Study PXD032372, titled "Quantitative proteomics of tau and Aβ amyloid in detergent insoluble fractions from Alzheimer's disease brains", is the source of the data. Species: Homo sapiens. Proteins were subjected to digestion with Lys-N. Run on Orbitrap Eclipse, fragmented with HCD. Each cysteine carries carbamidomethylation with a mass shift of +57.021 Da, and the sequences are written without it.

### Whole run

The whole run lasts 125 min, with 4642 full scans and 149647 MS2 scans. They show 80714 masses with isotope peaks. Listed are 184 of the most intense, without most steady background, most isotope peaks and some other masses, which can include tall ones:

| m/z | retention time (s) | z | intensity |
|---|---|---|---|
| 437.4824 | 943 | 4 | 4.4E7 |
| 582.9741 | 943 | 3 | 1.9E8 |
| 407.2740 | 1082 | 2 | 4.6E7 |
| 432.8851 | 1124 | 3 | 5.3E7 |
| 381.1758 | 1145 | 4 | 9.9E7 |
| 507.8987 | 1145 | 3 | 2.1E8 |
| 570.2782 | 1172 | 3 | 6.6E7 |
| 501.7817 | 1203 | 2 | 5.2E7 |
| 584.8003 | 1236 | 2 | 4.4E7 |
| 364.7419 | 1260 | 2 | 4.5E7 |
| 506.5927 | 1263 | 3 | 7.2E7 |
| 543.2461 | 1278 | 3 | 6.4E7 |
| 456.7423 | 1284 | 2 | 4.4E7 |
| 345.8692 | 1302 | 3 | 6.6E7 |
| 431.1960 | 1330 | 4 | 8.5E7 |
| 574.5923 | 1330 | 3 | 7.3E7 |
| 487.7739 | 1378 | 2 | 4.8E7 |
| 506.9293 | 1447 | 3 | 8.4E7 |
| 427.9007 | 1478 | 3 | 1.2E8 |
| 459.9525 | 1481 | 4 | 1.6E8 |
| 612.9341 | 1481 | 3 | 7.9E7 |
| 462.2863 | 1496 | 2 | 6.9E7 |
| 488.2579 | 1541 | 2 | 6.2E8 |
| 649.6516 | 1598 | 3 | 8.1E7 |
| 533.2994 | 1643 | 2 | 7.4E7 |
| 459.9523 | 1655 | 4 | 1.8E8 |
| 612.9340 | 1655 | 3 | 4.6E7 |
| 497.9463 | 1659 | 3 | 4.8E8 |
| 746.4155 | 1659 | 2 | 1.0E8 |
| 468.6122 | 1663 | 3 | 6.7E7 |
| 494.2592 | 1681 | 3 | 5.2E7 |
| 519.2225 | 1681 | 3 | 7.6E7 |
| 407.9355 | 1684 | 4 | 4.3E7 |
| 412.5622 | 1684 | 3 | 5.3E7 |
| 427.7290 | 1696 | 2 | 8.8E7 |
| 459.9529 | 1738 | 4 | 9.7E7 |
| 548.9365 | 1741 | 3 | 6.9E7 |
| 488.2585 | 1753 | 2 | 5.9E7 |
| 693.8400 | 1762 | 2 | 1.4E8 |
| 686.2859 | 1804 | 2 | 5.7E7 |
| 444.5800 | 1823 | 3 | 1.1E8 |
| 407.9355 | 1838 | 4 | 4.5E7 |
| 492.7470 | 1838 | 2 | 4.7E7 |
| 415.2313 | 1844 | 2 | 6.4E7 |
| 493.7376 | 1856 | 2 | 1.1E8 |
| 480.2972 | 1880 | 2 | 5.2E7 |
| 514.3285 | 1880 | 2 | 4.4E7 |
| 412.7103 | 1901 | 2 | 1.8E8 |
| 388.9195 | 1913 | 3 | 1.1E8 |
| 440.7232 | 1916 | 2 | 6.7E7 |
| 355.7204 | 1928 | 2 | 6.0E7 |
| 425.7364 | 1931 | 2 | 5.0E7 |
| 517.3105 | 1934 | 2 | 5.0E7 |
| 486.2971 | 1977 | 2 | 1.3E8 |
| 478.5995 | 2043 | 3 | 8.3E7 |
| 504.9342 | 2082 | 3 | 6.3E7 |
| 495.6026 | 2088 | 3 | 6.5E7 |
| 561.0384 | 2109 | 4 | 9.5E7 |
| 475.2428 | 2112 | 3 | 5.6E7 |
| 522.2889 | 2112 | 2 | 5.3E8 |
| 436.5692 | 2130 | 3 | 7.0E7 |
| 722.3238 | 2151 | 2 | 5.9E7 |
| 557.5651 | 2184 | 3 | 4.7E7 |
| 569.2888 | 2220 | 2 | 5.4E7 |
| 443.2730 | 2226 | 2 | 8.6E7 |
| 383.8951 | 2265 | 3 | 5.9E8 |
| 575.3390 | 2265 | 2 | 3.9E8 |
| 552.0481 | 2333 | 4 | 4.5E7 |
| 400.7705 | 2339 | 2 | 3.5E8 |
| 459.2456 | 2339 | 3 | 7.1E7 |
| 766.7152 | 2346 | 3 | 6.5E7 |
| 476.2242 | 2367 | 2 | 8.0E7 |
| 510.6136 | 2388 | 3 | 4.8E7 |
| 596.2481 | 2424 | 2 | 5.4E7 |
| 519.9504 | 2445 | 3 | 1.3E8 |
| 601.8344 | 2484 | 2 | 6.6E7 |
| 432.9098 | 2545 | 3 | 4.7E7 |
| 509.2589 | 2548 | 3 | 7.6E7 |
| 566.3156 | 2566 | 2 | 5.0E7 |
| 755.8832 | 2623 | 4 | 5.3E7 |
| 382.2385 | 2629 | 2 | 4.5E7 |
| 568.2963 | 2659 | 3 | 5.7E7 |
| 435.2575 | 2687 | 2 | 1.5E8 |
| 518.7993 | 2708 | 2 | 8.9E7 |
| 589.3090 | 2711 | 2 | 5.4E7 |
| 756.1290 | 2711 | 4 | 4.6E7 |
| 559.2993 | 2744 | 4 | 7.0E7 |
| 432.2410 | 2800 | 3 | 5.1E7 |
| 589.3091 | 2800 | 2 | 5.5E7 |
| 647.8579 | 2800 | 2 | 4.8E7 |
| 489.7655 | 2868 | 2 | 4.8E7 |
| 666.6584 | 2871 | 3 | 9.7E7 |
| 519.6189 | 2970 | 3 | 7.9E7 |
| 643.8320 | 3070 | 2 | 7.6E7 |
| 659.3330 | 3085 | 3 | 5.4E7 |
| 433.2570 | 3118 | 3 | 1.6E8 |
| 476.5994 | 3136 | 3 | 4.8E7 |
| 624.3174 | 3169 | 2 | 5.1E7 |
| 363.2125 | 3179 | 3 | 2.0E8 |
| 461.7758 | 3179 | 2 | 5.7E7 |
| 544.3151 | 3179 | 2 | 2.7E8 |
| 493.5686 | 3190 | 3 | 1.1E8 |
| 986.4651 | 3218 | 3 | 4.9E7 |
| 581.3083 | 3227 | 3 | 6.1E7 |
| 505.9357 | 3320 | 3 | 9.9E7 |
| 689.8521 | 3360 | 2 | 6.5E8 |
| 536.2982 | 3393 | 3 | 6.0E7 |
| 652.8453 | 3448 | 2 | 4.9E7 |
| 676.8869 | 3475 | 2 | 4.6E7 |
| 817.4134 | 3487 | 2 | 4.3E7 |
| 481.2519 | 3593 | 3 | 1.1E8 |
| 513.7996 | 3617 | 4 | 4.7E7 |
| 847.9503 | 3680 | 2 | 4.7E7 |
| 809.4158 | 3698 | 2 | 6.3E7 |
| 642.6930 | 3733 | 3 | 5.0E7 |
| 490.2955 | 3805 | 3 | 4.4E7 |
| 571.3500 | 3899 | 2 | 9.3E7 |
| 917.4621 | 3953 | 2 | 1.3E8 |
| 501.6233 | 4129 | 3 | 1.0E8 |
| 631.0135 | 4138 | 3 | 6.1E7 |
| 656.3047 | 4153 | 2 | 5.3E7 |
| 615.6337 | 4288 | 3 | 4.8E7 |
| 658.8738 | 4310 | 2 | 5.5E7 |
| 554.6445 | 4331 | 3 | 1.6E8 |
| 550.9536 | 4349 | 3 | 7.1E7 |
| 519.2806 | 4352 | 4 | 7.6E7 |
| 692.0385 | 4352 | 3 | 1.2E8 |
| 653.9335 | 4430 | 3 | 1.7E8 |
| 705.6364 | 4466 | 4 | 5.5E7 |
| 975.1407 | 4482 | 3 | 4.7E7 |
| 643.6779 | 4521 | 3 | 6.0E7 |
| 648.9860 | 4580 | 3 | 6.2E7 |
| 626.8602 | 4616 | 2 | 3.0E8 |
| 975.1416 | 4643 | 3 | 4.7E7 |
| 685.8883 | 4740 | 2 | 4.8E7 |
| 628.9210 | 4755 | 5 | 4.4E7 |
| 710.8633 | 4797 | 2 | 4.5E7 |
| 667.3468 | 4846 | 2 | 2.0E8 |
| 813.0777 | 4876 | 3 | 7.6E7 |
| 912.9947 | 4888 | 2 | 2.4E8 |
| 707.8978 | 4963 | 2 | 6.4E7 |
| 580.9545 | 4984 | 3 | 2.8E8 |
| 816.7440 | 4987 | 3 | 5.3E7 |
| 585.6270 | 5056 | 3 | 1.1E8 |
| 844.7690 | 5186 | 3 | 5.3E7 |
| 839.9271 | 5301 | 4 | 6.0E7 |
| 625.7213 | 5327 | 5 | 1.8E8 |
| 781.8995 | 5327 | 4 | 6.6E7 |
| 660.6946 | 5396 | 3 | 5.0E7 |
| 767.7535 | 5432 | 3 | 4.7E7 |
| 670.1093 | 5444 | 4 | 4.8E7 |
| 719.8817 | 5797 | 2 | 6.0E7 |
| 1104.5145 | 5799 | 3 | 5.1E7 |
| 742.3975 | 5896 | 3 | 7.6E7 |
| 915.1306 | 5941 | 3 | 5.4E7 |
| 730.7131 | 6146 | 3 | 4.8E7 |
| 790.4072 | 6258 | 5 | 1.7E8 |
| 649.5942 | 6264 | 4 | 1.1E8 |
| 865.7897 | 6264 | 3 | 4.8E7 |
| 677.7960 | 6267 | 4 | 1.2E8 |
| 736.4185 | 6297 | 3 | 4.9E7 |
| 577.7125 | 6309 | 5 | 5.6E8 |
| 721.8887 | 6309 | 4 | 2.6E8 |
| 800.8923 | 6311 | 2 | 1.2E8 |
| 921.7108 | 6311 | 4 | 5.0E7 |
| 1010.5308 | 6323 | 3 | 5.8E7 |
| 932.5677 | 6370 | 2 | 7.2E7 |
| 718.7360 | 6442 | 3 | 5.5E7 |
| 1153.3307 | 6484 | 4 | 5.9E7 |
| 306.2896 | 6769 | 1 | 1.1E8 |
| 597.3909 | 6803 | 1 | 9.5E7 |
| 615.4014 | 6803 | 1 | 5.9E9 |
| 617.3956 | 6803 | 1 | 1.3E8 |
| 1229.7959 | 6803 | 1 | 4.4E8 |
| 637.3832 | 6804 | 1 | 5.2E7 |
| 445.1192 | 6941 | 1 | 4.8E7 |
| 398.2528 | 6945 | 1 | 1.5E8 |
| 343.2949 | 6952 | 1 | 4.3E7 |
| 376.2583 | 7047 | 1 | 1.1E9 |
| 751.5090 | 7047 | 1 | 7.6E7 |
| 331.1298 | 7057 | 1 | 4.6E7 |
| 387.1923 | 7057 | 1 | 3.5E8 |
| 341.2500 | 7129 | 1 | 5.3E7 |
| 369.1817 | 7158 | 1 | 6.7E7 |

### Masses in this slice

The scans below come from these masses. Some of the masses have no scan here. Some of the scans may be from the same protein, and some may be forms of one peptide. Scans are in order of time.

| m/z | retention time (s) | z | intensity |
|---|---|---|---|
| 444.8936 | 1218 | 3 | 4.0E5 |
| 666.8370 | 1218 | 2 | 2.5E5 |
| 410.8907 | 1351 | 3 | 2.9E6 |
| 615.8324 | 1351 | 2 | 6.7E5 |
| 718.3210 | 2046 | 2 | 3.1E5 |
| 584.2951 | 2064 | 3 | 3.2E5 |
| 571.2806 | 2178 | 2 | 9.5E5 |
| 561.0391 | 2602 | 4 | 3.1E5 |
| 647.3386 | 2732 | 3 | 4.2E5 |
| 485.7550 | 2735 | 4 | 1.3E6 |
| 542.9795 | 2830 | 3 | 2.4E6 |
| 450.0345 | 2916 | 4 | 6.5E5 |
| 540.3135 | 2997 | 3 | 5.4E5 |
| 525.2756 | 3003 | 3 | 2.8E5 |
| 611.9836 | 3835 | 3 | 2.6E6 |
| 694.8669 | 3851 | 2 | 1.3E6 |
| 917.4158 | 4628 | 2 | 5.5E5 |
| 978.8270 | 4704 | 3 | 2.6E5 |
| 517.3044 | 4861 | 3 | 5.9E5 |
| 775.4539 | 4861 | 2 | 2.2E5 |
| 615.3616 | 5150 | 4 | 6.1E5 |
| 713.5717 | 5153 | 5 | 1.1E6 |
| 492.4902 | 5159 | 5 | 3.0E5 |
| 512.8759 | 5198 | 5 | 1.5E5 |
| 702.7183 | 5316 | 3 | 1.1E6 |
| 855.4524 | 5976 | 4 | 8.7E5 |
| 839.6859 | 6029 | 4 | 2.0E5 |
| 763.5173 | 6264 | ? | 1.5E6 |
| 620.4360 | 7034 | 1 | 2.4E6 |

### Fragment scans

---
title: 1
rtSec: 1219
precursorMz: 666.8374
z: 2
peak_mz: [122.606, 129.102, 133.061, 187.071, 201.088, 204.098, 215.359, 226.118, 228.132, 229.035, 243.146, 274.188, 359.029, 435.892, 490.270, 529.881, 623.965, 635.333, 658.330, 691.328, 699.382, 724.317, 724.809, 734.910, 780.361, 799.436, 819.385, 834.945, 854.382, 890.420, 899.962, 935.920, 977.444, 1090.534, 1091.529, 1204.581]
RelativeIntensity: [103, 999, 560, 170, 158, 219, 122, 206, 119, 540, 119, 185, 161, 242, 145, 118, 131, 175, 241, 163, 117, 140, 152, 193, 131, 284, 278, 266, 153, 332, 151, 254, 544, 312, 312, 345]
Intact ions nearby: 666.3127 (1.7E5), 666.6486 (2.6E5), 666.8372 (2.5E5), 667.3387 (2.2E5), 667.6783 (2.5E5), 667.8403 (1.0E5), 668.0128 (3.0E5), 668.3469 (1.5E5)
ID: KNLSAQCQEVR
Est. probability: 99%
Runners-up: none
From: Rho guanine nucleotide exchange factor 7 (ARHGEF7, Q14155)
What each peak is: {"226.118": "b(2)-NH3", "243.146": "b(2)", "274.188": "y(2)", "658.330": "prec-NH3^2+", "691.328": "y(5)", "819.385": "y(6)", "890.420": "y(7)", "977.444": "y(8)", "1090.534": "y(9)", "1091.529": "y(9) isotope", "1204.581": "y(10)"}

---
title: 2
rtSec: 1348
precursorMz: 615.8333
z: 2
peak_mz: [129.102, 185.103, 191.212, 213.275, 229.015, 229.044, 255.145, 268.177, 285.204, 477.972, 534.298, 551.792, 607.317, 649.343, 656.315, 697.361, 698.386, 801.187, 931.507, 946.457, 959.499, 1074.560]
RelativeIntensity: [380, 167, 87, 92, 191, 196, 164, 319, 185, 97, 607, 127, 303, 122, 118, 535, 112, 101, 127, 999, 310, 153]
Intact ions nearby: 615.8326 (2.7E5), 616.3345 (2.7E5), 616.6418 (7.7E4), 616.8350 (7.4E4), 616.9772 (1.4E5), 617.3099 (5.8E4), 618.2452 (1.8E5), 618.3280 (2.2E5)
ID: KRPAEDYVPR
Est. probability: 99%
Runners-up: none
From: Transcription elongation factor A protein-like 3 (TCEAL3, Q969E4) (or a close relative)
What each peak is: {"255.145": "y(2)-NH3", "268.177": "b(2)-NH3", "285.204": "b(2)", "534.298": "y(4)", "551.792": "y(9)^2+", "607.317": "prec-NH3^2+", "649.343": "y(5)", "697.361": "b(6)", "931.507": "a(8)", "946.457": "y(8)", "959.499": "b(8)"}

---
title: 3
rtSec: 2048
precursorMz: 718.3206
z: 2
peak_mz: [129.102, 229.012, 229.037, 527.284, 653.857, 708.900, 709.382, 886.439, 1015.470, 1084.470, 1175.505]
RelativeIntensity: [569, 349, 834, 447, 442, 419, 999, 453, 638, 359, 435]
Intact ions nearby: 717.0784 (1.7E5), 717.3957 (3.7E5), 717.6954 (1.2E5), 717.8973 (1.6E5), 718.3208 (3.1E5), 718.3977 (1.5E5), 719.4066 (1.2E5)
ID: KGQNVTEEECLE
Est. probability: 90%
Runners-up: none
From: Glycolipid transfer protein (GLTP, Q9NZD2)
What each peak is: {"527.284": "b(5)", "886.439": "b(8)", "1015.470": "b(9)", "1175.505": "b(10)"}

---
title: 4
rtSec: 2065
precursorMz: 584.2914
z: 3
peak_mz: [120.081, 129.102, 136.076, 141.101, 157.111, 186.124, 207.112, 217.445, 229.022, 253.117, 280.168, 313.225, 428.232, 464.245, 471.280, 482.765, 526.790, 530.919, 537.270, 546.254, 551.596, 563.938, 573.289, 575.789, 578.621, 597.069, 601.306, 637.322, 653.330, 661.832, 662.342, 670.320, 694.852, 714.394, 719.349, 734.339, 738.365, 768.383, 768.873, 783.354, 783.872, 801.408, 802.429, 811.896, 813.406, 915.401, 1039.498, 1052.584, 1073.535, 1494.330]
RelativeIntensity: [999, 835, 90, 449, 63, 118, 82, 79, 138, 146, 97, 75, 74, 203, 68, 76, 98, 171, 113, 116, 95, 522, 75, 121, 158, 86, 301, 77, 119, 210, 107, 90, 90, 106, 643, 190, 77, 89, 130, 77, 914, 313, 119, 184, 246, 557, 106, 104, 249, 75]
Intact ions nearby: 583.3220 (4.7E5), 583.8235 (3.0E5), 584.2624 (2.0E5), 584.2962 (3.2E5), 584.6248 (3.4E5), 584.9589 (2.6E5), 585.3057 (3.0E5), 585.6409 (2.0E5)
ID: KSFDSLGSQSLHTRTS
Est. probability: 90%
Runners-up: none
From: Rho guanine nucleotide exchange factor 7 (ARHGEF7, Q14155)
What each peak is: {"120.081": "imm(F)", "464.245": "y(4)", "537.270": "y(10)^2+", "575.789": "b(11)^2+", "578.621": "prec-NH3^3+", "601.306": "y(5)", "637.322": "y(12)^2+", "694.852": "b(13)^2+", "714.394": "y(6)", "768.383": "y(14)^2+", "801.408": "y(7)", "811.896": "y(15)^2+", "1073.535": "y(10)"}

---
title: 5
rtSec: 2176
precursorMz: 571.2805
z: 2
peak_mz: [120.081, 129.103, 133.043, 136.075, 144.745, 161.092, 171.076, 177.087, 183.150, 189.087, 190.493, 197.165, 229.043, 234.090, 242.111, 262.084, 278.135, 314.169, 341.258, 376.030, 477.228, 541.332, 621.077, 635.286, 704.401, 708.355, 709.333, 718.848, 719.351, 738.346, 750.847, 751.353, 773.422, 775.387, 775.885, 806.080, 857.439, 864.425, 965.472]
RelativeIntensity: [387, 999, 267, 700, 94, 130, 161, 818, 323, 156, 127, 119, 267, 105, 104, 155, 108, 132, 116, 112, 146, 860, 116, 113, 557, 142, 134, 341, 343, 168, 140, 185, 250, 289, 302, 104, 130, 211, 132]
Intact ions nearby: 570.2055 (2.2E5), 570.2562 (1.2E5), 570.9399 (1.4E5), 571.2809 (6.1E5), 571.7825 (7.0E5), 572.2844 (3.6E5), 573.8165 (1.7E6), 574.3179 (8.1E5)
ID: KVIEAYCTSA
Est. probability: 99%
Runners-up: none
From: Rho guanine nucleotide exchange factor 7 (ARHGEF7, Q14155) (or a close relative)
What each peak is: {"133.043": "imm(C(cam))", "136.075": "imm(Y)", "177.087": "y(2)", "278.135": "y(3)", "314.169": "int(IEA)", "341.258": "b(3)", "541.332": "b(5)", "704.401": "b(6)", "864.425": "b(7)", "965.472": "b(8)"}

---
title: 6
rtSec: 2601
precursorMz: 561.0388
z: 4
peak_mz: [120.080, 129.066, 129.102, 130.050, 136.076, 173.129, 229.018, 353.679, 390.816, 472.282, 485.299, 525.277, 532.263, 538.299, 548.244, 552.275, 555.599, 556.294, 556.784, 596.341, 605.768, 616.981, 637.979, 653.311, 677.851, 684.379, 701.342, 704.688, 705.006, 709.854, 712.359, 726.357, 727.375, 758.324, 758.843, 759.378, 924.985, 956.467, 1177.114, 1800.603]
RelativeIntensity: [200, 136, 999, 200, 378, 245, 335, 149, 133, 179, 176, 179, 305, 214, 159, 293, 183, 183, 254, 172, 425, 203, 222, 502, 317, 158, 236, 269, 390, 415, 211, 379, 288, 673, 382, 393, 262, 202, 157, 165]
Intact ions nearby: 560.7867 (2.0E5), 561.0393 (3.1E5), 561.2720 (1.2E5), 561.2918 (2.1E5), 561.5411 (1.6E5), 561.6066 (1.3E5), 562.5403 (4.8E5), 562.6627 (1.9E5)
ID: KSLGAEHVITEEELRRPEM[+15.9949] isolated at M+1
Est. probability: 98%
Runners-up: none
From: Enoyl-[acyl-carrier-protein] reductase, mitochondrial (MECR, Q9BV79)
What each peak is: {"353.679": "b(7)-NH3^2+", "548.244": "y(4)", "552.275": "y(13)^3+", "556.294": "prec-H2O^4+", "637.979": "y(16)^3+", "653.311": "y(10)^2+", "677.851": "y(11)-CH4SO^2+", "701.342": "y(11)-NH3^2+", "704.688": "y(18)^3+", "709.854": "y(11)^2+", "712.359": "b(13)^2+", "759.378": "y(12)^2+", "924.985": "b(16)^2+", "956.467": "y(16)^2+"}

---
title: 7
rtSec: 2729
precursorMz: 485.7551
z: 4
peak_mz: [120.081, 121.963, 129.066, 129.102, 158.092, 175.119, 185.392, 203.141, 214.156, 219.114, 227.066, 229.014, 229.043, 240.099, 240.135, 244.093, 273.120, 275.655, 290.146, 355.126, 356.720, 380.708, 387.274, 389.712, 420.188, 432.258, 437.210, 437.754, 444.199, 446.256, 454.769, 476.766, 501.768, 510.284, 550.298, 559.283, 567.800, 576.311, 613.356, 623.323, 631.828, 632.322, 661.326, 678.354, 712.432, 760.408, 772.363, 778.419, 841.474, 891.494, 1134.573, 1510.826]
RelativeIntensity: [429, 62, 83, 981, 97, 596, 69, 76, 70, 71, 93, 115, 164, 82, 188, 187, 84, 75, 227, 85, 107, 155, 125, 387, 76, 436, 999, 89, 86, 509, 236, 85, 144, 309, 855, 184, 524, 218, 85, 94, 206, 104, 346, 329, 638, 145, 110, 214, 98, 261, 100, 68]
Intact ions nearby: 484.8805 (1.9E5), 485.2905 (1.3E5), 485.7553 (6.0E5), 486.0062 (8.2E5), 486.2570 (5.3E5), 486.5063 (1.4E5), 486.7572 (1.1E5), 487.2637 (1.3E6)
ID: KAFRSSTIQDQQLFDR
Est. probability: 99%
Runners-up: none
From: Actin-binding protein WASF1 (WASF1, Q92558)
What each peak is: {"120.081": "imm(F)", "158.092": "y(1)-NH3", "175.119": "y(1)", "219.114": "y(3)^2+", "244.093": "int(QD)", "273.120": "y(2)-NH3", "275.655": "y(4)^2+", "290.146": "y(2)", "380.708": "b(7)-H2O^2+", "389.712": "b(7)^2+", "420.188": "y(3)-NH3", "437.210": "y(3)", "446.256": "b(8)^2+", "501.768": "b(9)-NH3^2+", "510.284": "b(9)^2+", "550.298": "y(4)", "559.283": "b(10)-NH3^2+", "567.800": "b(10)^2+", "623.323": "b(11)-NH3^2+", "631.828": "b(11)^2+", "632.322": "y(10)^2+", "661.326": "y(5)-NH3", "678.354": "y(5)", "760.408": "b(7)-H2O", "778.419": "b(7)", "891.494": "b(8)", "1134.573": "b(10)"}

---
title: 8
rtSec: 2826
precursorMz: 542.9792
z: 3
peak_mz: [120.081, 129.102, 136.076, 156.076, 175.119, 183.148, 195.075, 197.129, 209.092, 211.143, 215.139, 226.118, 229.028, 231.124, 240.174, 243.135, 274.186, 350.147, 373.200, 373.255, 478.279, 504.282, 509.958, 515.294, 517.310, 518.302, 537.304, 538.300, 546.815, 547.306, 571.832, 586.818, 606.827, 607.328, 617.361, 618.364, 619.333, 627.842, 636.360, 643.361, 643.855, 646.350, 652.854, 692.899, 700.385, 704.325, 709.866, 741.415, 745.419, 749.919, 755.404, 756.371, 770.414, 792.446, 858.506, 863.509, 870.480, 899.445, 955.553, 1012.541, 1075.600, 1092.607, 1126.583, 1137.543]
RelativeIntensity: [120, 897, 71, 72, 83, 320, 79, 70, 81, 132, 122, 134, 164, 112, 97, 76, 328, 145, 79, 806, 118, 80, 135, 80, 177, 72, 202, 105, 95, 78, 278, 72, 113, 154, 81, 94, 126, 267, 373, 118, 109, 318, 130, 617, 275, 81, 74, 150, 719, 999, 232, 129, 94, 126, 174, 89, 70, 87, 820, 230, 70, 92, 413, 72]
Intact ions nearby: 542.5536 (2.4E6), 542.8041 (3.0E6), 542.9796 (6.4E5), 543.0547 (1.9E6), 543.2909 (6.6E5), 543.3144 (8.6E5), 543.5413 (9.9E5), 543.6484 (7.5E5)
ID: KNLELAAVRGSDVRV
Est. probability: 99%
Runners-up: none
From: Enoyl-[acyl-carrier-protein] reductase, mitochondrial (MECR, Q9BV79)
What each peak is: {"226.118": "b(2)-NH3", "243.135": "b(4)^2+", "274.186": "y(2)", "373.255": "y(3)", "515.294": "y(10)^2+", "518.302": "b(10)-NH3^2+", "537.304": "prec-NH3^3+", "571.832": "y(11)^2+", "619.333": "b(12)-NH3^2+", "627.842": "b(12)^2+", "636.360": "y(12)^2+", "692.899": "y(13)^2+", "741.415": "y(14)-NH3^2+", "749.919": "y(14)^2+", "770.414": "y(7)-H2O", "870.480": "y(8)-NH3", "1012.541": "y(10)-NH3"}
Probable co-eluting peptide: KKHLEINPDHPIVETLRQ, charge 4, m/z 542.55; its peaks: y(4) 517.310, y(5) 646.350, y(6) 745.419, y(7) 858.506, b(7) 863.509, y(8) 955.553, y(9) 1092.607

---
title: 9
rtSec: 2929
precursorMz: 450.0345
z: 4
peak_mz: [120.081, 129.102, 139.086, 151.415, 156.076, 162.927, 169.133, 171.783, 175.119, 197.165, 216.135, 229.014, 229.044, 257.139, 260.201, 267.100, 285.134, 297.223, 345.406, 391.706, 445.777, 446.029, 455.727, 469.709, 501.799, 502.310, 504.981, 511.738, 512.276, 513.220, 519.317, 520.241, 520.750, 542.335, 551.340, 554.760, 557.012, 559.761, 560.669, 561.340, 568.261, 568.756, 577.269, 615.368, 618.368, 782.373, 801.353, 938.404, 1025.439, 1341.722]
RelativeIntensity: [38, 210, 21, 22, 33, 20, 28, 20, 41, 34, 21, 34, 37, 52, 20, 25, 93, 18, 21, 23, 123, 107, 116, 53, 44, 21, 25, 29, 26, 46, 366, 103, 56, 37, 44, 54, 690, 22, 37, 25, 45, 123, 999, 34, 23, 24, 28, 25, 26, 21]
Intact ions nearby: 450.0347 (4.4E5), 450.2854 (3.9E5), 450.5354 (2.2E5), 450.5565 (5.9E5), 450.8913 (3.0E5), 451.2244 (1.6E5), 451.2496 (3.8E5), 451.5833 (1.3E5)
ID: KLGLRQVTGVTRVTIR
Est. probability: 90%
Runners-up: none
From: Nascent polypeptide-associated complex subunit alpha (NACA, Q13765)
What each peak is: {"175.119": "y(1)", "445.777": "prec-NH3^4+", "446.029": "prec-NH3^4+ isotope", "519.317": "y(14)^3+", "542.335": "y(10)-H2O^2+", "551.340": "y(10)^2+", "557.012": "y(15)^3+", "615.368": "y(11)^2+"}

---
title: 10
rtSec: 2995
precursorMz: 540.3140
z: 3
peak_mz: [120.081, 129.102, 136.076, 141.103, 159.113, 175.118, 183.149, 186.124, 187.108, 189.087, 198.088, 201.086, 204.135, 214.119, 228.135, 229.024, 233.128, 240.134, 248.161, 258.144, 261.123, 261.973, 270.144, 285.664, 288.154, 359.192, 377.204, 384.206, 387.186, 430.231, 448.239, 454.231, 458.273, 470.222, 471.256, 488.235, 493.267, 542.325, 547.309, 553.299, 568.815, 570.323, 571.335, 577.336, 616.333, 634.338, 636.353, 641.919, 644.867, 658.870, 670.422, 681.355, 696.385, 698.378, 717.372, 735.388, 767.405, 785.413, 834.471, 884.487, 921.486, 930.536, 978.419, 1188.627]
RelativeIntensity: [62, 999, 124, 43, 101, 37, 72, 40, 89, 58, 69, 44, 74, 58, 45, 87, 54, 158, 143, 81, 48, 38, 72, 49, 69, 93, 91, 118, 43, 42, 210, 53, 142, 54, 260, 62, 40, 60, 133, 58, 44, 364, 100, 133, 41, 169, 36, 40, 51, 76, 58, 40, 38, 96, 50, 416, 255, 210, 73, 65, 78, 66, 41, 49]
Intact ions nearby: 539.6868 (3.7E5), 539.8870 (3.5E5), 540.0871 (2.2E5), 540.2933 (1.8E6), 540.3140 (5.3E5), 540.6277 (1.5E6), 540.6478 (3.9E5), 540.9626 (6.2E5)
ID: KVNVSERLVQYVKG
Est. probability: 90%
Runners-up: none
From: Amine oxidase [flavin-containing] A (MAOA, P21397)
What each peak is: {"136.076": "imm(Y)", "186.124": "y(2)-H2O", "187.108": "y(2)-NH3", "204.135": "y(2)", "568.815": "b(10)-NH3^2+", "577.336": "b(10)^2+", "658.870": "b(11)^2+", "696.385": "y(12)^2+"}
Probable co-eluting peptide: KENVVQSVTSVAEKT, charge 3, m/z 540.29; its peaks: y(2) 248.161, b(2) 258.144, y(3) 377.204, y(4) 448.239, b(4) 471.256, y(5) 547.309, b(5) 570.323, y(6) 634.338, b(6) 698.378, y(7) 735.388, b(7) 785.413, b(8) 884.487, y(9) 921.486

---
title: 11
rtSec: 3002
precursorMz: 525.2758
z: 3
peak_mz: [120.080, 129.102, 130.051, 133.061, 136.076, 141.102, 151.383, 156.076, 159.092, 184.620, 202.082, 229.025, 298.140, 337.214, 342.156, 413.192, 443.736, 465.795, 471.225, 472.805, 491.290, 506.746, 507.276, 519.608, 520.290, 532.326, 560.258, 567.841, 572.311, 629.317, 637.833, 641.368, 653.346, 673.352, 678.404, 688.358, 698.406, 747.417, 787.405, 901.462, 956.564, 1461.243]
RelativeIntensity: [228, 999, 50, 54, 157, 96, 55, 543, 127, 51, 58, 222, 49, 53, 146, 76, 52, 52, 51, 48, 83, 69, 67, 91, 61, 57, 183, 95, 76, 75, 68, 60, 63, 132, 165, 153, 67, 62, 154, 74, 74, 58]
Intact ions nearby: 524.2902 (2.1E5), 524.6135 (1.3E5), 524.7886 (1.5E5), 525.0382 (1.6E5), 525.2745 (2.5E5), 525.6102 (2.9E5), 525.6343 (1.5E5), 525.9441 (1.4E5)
ID: KTSNLENVKFAWH
Est. probability: 99%
Runners-up: none
From: Histamine N-methyltransferase (HNMT, P50135)
What each peak is: {"120.080": "imm(F)", "156.076": "y(1)", "159.092": "b(3)^2+", "202.082": "int(SN)", "342.156": "y(2)", "413.192": "y(3)", "443.736": "b(8)^2+", "506.746": "y(8)-H2O^2+", "519.608": "prec-NH3^3+", "560.258": "y(4)", "572.311": "y(9)^2+", "629.317": "y(10)^2+", "673.352": "b(6)", "688.358": "y(5)", "787.405": "b(7)", "901.462": "y(7)"}

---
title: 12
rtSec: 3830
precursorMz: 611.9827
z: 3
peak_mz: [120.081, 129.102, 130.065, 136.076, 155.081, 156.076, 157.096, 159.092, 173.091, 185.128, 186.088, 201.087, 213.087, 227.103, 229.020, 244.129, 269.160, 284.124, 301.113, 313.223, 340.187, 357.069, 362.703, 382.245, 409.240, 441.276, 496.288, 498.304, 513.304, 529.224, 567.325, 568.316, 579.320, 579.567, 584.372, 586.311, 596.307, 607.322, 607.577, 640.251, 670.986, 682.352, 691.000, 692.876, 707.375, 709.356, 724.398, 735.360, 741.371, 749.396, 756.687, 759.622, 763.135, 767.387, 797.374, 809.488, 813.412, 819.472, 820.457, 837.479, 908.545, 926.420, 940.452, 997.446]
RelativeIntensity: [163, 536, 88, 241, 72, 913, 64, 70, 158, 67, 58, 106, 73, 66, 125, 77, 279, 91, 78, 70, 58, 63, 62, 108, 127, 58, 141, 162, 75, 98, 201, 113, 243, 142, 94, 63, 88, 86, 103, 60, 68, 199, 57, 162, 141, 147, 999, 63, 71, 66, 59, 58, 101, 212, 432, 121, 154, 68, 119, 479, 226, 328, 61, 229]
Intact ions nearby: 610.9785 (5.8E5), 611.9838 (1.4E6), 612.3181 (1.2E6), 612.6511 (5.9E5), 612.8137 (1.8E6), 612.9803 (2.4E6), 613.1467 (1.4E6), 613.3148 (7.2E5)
ID: KLAQGPELAEDDANLLH
Est. probability: 99%
Runners-up: none
From: Actin-binding protein WASF1 (WASF1, Q92558)
What each peak is: {"155.081": "int(GP)", "156.076": "y(1)", "173.091": "int(AE-CO)", "185.128": "int(LA)", "186.088": "int(QG)", "201.087": "int(AE)", "227.103": "int(PE)", "269.160": "y(2)", "284.124": "int(GPE)", "301.113": "int(DAN)", "313.223": "b(3)", "340.187": "int(PEL)", "362.703": "b(7)^2+", "382.245": "y(3)", "441.276": "b(4)", "496.288": "y(4)", "498.304": "b(5)", "567.325": "y(5)", "682.352": "y(6)", "707.375": "b(7)-NH3", "724.398": "b(7)", "797.374": "y(7)", "809.488": "a(8)", "819.472": "b(8)-H2O", "820.457": "b(8)-NH3", "837.479": "b(8)", "926.420": "y(8)", "997.446": "y(9)"}

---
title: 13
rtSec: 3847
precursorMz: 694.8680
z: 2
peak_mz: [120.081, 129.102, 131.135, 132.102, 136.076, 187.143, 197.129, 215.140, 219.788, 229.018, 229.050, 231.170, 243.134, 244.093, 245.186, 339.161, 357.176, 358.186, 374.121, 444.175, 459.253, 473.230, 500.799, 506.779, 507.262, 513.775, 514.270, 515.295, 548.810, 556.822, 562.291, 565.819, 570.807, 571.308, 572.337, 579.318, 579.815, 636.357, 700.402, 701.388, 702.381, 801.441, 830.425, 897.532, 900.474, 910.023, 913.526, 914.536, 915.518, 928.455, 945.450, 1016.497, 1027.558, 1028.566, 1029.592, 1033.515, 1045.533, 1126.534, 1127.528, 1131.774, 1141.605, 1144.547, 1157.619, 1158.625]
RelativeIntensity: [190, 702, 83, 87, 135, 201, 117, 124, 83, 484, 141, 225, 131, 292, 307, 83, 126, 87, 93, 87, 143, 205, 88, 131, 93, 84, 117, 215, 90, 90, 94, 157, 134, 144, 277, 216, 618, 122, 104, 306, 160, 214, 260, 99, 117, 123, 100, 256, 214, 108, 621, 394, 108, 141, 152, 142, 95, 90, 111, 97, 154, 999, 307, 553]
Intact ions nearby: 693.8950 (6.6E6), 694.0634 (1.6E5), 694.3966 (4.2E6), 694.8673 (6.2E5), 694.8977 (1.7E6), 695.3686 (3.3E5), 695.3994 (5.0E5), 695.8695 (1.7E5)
ID: KSTAALEEDAQIL
Est. probability: 99%
Runners-up: none
From: Rho guanine nucleotide exchange factor 7 (ARHGEF7, Q14155) (or a close relative)
What each peak is: {"132.102": "y(1)", "245.186": "y(2)", "374.121": "int(EED)", "444.175": "int(EDAQ)", "459.253": "b(5)", "473.230": "b(9)^2+", "572.337": "b(6)", "701.388": "b(7)", "830.425": "b(8)", "945.450": "b(9)", "1016.497": "b(10)", "1126.534": "b(11)-H2O", "1127.528": "b(11)-NH3", "1144.547": "b(11)"}

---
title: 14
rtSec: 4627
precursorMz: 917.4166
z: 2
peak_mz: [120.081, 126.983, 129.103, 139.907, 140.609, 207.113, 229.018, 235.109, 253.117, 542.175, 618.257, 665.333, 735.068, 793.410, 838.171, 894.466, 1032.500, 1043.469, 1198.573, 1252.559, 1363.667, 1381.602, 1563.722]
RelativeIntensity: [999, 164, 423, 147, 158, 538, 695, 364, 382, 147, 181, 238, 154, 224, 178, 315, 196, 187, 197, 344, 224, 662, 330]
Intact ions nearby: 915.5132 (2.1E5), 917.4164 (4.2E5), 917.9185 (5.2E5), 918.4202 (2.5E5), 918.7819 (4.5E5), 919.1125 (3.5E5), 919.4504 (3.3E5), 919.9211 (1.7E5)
ID: KFNFQQTNEDELSFS
Est. probability: 90%
Runners-up: none
From: Rho guanine nucleotide exchange factor 7 (ARHGEF7, Q14155)
What each peak is: {"120.081": "imm(F)", "235.109": "y(2)-H2O", "253.117": "y(2)", "665.333": "b(5)", "793.410": "b(6)", "1252.559": "b(10)", "1381.602": "b(11)", "1563.722": "b(13)-H2O"}

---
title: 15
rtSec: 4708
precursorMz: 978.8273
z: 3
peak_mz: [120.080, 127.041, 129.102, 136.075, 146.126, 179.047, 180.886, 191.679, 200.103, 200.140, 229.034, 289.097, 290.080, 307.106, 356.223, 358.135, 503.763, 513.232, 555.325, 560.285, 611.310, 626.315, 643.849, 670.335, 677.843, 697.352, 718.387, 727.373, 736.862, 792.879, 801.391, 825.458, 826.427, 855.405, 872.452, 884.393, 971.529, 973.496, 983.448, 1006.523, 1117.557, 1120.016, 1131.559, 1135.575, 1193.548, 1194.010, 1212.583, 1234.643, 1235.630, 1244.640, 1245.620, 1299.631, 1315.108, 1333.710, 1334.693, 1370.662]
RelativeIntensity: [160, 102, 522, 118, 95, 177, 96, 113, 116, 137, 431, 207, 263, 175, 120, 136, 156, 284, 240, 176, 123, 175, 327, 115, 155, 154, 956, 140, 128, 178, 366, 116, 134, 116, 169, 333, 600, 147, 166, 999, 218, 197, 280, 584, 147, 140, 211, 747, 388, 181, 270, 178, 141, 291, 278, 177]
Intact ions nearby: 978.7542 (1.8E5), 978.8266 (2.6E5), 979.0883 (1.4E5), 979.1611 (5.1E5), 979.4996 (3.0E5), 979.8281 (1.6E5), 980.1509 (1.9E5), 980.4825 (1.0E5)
ID: KVQAQYPGVCINNEVVEPSAEQIAKY
Est. probability: 90%
Runners-up: none
From: Histamine N-methyltransferase (HNMT, P50135)
What each peak is: {"136.075": "imm(Y)", "200.103": "int(QA)", "200.140": "int(AK)", "356.223": "b(3)", "358.135": "int(NNE)", "503.763": "y(9)^2+", "513.232": "int(PSAEQ)", "555.325": "b(5)", "626.315": "int(PSAEQI)", "718.387": "b(6)", "736.862": "b(13)^2+", "792.879": "b(14)-NH3^2+", "801.391": "b(14)^2+", "872.452": "b(8)", "971.529": "b(9)", "1006.523": "y(9)", "1117.557": "y(10)-H2O", "1131.559": "b(10)", "1135.575": "y(10)", "1212.583": "b(22)-NH3^2+", "1234.643": "y(11)", "1244.640": "b(11)", "1245.620": "y(22)-H2O^2+", "1333.710": "y(12)"}

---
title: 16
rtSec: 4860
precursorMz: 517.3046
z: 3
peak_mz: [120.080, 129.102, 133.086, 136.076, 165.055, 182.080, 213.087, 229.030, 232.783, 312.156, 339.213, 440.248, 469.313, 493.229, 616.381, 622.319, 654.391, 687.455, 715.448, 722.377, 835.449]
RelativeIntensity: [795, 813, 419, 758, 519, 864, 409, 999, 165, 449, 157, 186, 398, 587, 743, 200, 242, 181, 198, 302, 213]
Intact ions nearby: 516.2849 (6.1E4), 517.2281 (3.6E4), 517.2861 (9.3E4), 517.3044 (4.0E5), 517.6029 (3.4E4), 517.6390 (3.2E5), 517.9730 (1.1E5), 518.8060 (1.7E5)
ID: KNILFVITKPDVY
Est. probability: 99%
Runners-up: none
From: Nascent polypeptide-associated complex subunit alpha (NACA, Q13765) (or a close relative)
What each peak is: {"120.080": "imm(F)", "136.076": "imm(Y)", "182.080": "y(1)", "213.087": "int(PD)", "312.156": "int(PDV)", "440.248": "int(KPDV)", "469.313": "b(4)", "493.229": "y(4)", "616.381": "b(5)", "654.391": "y(11)^2+", "687.455": "a(6)", "715.448": "b(6)", "722.377": "y(6)", "835.449": "y(7)"}

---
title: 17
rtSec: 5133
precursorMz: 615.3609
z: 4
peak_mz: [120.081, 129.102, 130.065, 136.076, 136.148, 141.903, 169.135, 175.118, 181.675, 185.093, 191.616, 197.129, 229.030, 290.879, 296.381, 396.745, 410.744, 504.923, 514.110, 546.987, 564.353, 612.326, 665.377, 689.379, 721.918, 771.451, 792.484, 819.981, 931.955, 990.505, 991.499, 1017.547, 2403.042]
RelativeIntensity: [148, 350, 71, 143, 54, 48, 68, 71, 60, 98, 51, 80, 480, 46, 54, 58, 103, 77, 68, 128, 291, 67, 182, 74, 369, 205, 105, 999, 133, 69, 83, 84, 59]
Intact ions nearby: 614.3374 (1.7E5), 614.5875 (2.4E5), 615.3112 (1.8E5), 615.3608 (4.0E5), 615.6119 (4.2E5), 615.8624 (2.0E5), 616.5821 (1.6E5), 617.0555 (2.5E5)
ID: KRHPSTLPVISDARSVLLEAIR
Est. probability: 90%
Runners-up: none
From: Actin-binding protein WASF1 (WASF1, Q92558)
What each peak is: {"169.135": "int(PV-CO)", "175.118": "y(1)", "185.093": "int(PS)", "197.129": "int(PV)", "410.744": "b(7)^2+", "546.987": "y(15)^3+", "564.353": "y(10)^2+", "665.377": "y(12)^2+", "689.379": "b(6)-H2O", "721.918": "y(13)^2+", "771.451": "y(14)^2+", "819.981": "y(15)^2+"}

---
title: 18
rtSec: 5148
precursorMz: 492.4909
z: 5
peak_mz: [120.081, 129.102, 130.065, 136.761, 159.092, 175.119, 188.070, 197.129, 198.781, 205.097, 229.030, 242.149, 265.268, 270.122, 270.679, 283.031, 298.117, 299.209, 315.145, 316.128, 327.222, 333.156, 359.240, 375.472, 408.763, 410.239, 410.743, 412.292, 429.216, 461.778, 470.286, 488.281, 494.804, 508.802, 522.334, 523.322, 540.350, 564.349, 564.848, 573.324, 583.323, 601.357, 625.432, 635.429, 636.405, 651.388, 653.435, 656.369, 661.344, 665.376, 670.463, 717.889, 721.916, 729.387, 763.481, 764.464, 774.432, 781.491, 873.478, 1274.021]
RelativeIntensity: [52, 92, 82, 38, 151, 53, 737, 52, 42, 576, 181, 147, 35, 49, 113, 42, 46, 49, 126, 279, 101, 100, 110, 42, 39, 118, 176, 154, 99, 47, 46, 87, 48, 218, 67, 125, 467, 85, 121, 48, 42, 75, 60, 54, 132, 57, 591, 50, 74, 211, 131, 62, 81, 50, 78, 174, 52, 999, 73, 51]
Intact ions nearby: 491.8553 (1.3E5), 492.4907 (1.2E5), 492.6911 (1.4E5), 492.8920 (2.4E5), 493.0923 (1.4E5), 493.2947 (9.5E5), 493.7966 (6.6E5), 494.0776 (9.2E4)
The same neutral mass as scan 17, at another charge and at about the same time. Shared peaks include that scan's b(7)^2+, y(1), y(10)^2+, y(12)^2+ and y(13)^2+.
ID: KRHPSTLPVISDARSVLLEAIR
Est. probability: 90%
Runners-up: none
From: Actin-binding protein WASF1 (WASF1, Q92558)
What each peak is: {"175.119": "y(1)", "359.240": "y(3)", "410.743": "b(7)^2+", "488.281": "y(4)", "508.802": "b(9)^2+", "564.349": "y(10)^2+", "601.357": "y(5)", "656.369": "y(12)-H2O^2+", "665.376": "y(12)^2+", "721.916": "y(13)^2+"}
Probable co-eluting peptide: KGLLQLQW, charge 2, m/z 493.29; its peaks: y(1) 205.097, b(3) 299.209, y(2) 333.156, b(4) 412.292, b(5) 540.350, b(6) 653.435, b(7) 781.491

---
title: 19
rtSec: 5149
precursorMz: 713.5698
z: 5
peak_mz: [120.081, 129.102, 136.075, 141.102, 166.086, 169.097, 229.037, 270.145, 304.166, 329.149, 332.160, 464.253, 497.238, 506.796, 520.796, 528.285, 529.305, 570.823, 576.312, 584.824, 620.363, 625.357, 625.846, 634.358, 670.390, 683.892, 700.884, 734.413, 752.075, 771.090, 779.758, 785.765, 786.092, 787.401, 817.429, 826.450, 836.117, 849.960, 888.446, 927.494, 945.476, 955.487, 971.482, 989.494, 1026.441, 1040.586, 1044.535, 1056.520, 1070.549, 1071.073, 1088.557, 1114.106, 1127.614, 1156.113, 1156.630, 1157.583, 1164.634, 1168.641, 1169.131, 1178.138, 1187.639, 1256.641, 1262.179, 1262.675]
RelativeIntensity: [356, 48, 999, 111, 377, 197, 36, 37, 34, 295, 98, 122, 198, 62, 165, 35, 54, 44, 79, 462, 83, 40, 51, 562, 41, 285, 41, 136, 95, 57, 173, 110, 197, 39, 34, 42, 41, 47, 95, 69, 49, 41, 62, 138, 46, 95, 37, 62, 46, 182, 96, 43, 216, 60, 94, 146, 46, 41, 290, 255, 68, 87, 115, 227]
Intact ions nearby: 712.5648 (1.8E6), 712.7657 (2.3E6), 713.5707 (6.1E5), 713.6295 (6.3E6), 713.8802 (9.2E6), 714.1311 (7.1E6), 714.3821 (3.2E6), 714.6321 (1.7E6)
ID: unknown

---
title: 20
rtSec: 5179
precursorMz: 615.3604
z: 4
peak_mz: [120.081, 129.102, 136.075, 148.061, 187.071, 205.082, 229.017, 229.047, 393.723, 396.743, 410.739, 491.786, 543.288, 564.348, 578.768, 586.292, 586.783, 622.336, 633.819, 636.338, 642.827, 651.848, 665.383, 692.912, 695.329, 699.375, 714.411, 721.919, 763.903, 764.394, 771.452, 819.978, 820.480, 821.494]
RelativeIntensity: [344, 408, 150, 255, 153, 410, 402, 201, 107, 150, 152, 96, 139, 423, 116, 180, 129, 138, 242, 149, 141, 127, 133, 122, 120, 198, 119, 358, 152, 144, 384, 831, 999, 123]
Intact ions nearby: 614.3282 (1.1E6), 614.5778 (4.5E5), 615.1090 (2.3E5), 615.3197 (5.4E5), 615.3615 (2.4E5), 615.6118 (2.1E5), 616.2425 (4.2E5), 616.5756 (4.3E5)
The same precursor as scan 17. Shared peaks include scan 17's b(7)^2+, y(10)^2+, y(12)^2+, y(13)^2+, y(14)^2+ and y(15)^2+.
ID: KRHPSTLPVISDARSVLLEAIR
Est. probability: 60%
Runners-up: none of these - 40%
From: Actin-binding protein WASF1 (WASF1, Q92558), if the peptide is right
What each peak is: {"410.739": "b(7)^2+", "564.348": "y(10)^2+", "665.383": "y(12)^2+", "721.919": "y(13)^2+", "771.452": "y(14)^2+", "819.978": "y(15)^2+", "820.480": "b(7)"}

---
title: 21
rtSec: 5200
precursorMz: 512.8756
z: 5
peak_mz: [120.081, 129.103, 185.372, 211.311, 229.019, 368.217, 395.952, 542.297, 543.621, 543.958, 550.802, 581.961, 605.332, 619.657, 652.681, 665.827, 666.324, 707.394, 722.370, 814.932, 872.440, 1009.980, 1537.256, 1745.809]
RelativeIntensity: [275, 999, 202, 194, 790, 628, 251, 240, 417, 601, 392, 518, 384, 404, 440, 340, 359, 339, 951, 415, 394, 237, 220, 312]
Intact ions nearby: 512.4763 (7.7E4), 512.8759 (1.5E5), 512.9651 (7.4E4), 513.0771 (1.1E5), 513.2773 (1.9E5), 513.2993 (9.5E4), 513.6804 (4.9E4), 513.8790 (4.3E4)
ID: KSFLEVLDGKIDDLHDFRRGLS
Est. probability: 90%
Runners-up: none
From: Homer protein homolog 2 (HOMER2, Q9NSB8)
What each peak is: {"120.081": "imm(F)", "368.217": "y(6)^2+", "543.621": "y(14)^3+", "543.958": "y(14)^3+ isotope", "550.802": "y(9)^2+", "581.961": "y(15)^3+", "605.332": "b(5)", "619.657": "y(16)^3+", "652.681": "y(17)^3+", "665.827": "y(11)^2+", "666.324": "y(11)^2+ isotope", "722.370": "y(12)^2+", "814.932": "y(14)^2+", "872.440": "y(15)^2+"}

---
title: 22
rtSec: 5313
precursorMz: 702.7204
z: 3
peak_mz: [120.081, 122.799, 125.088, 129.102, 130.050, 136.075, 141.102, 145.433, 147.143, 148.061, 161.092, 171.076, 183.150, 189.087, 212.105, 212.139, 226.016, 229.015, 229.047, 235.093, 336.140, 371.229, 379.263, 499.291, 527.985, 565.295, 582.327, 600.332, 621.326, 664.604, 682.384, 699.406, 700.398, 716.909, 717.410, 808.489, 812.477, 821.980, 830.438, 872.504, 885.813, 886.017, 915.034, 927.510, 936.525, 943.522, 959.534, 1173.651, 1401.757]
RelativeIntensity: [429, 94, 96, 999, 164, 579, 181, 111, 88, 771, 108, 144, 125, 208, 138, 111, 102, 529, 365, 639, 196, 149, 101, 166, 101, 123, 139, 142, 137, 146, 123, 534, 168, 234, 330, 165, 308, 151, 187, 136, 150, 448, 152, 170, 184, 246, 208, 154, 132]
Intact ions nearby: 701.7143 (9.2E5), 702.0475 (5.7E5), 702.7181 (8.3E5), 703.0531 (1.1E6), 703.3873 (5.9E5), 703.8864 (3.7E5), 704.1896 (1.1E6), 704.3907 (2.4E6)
ID: KELQTVLSTYLRPLQTSE
Est. probability: 99%
Runners-up: none
From: Rho guanine nucleotide exchange factor 7 (ARHGEF7, Q14155)
What each peak is: {"130.050": "y(1)-H2O", "136.075": "imm(Y)", "148.061": "y(1)", "161.092": "int(ST-CO)", "171.076": "int(ST-H2O)", "189.087": "int(ST)", "235.093": "y(2)", "336.140": "y(3)", "371.229": "b(3)", "499.291": "b(4)", "582.327": "b(10)^2+", "600.332": "b(5)", "682.384": "b(6)-NH3", "699.406": "b(6)", "716.909": "b(12)^2+", "717.410": "b(12)^2+ isotope", "821.980": "b(14)^2+", "830.438": "y(7)", "886.017": "b(15)^2+", "936.525": "b(16)^2+", "943.522": "y(8)"}

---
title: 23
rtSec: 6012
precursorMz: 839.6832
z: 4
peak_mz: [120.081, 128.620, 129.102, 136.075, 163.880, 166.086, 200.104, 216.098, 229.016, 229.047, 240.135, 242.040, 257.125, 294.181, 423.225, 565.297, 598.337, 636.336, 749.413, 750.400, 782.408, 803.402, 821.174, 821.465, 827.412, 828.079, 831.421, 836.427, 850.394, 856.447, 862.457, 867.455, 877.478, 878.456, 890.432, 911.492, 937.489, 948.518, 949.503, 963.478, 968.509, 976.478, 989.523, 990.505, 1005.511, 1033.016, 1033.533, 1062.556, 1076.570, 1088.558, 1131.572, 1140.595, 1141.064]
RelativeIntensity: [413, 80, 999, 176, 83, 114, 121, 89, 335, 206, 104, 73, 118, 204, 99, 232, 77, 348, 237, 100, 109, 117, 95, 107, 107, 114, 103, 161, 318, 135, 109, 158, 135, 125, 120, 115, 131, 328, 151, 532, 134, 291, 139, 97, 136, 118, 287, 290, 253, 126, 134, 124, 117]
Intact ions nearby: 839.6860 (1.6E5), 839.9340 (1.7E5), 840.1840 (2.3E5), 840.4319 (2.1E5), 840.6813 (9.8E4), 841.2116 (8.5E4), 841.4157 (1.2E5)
ID: KSPASDTYIVFGEAKIEDLSQQAQLAAAEKF
Est. probability: 90%
Runners-up: none
From: Nascent polypeptide-associated complex subunit alpha (NACA, Q13765)
What each peak is: {"120.081": "imm(F)", "136.075": "imm(Y)", "166.086": "y(1)", "200.104": "int(QA)", "216.098": "int(SQ)", "257.125": "int(QQ)", "294.181": "y(2)", "423.225": "y(3)", "565.297": "y(5)", "636.336": "y(6)", "749.413": "y(7)", "803.402": "b(22)^3+", "850.394": "b(8)", "877.478": "y(8)", "948.518": "y(9)", "963.478": "b(9)", "976.478": "b(18)^2+", "1033.016": "b(19)^2+", "1062.556": "b(10)", "1076.570": "y(10)", "1131.572": "b(21)-H2O^2+"}

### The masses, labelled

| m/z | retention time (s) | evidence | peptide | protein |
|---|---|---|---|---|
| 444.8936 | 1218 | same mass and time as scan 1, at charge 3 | KNLSAQCQEVR | ARHGEF7 |
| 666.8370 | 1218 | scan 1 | KNLSAQCQEVR | ARHGEF7 |
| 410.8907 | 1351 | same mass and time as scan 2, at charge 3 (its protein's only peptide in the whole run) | KRPAEDYVPR | TCEAL3 (or a close relative) (rests on one peptide) |
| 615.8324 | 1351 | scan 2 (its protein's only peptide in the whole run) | KRPAEDYVPR | TCEAL3 (or a close relative) (rests on one peptide) |
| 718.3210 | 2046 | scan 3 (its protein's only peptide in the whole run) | KGQNVTEEECLE | GLTP (rests on one peptide) |
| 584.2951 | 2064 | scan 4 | KSFDSLGSQSLHTRTS | ARHGEF7 |
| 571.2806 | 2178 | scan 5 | KVIEAYCTSA | ARHGEF7 (or a close relative) |
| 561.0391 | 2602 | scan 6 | KSLGAEHVITEEELRRPEM[+15.9949] isolated at M+1 | MECR |
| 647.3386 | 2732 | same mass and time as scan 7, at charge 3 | KAFRSSTIQDQQLFDR | WASF1 |
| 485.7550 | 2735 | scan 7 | KAFRSSTIQDQQLFDR | WASF1 |
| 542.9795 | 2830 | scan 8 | KNLELAAVRGSDVRV | MECR |
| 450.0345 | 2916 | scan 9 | KLGLRQVTGVTRVTIR | NACA |
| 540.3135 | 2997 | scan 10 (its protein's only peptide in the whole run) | KVNVSERLVQYVKG | MAOA (rests on one peptide) |
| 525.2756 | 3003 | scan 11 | KTSNLENVKFAWH | HNMT |
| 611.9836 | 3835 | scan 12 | KLAQGPELAEDDANLLH | WASF1 |
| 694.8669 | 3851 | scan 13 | KSTAALEEDAQIL | ARHGEF7 (or a close relative) |
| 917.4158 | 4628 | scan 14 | KFNFQQTNEDELSFS | ARHGEF7 |
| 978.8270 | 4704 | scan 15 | KVQAQYPGVCINNEVVEPSAEQIAKY | HNMT |
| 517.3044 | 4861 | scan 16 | KNILFVITKPDVY | NACA (or a close relative) |
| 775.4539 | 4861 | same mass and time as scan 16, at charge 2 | KNILFVITKPDVY | NACA (or a close relative) |
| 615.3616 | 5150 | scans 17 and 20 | KRHPSTLPVISDARSVLLEAIR | WASF1 |
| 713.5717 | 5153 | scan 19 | not assigned | - |
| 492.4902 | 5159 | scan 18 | KRHPSTLPVISDARSVLLEAIR | WASF1 |
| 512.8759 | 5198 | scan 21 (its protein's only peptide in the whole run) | KSFLEVLDGKIDDLHDFRRGLS | HOMER2 (rests on one peptide) |
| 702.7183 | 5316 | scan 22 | KELQTVLSTYLRPLQTSE | ARHGEF7 |
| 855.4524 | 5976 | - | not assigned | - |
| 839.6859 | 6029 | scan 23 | KSPASDTYIVFGEAKIEDLSQQAQLAAAEKF | NACA |
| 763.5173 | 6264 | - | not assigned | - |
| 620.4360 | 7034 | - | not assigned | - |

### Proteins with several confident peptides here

- Scans 1, 4, 5, 13, 14 and 22: 6 peptides of Rho guanine nucleotide exchange factor 7 (ARHGEF7, Q14155). These scans cover residues 152-167, 192-206, 288-305, 442-452 and 702-724 of its 803 residues. 2 of the peptides could also come from a close relative.
- Scans 6 and 8: 2 peptides of Enoyl-[acyl-carrier-protein] reductase, mitochondrial (MECR, Q9BV79). These scans cover residues 61-75 and 229-247 of its 373 residues.
- Scans 7, 12, 17 and 18: 3 peptides of Actin-binding protein WASF1 (WASF1, Q92558). These scans cover residues 99-114, 206-222 and 485-506 of its 559 residues. Scan 20 may belong here too.
- Scans 9, 16 and 23: 3 peptides of Nascent polypeptide-associated complex subunit alpha (NACA, Q13765). These scans cover residues 82-97 and 100-143 of its 215 residues. 1 of the peptides could also come from a close relative.
- Scans 11 and 15: 2 peptides of Histamine N-methyltransferase (HNMT, P50135). These scans cover residues 73-98 and 104-116 of its 292 residues.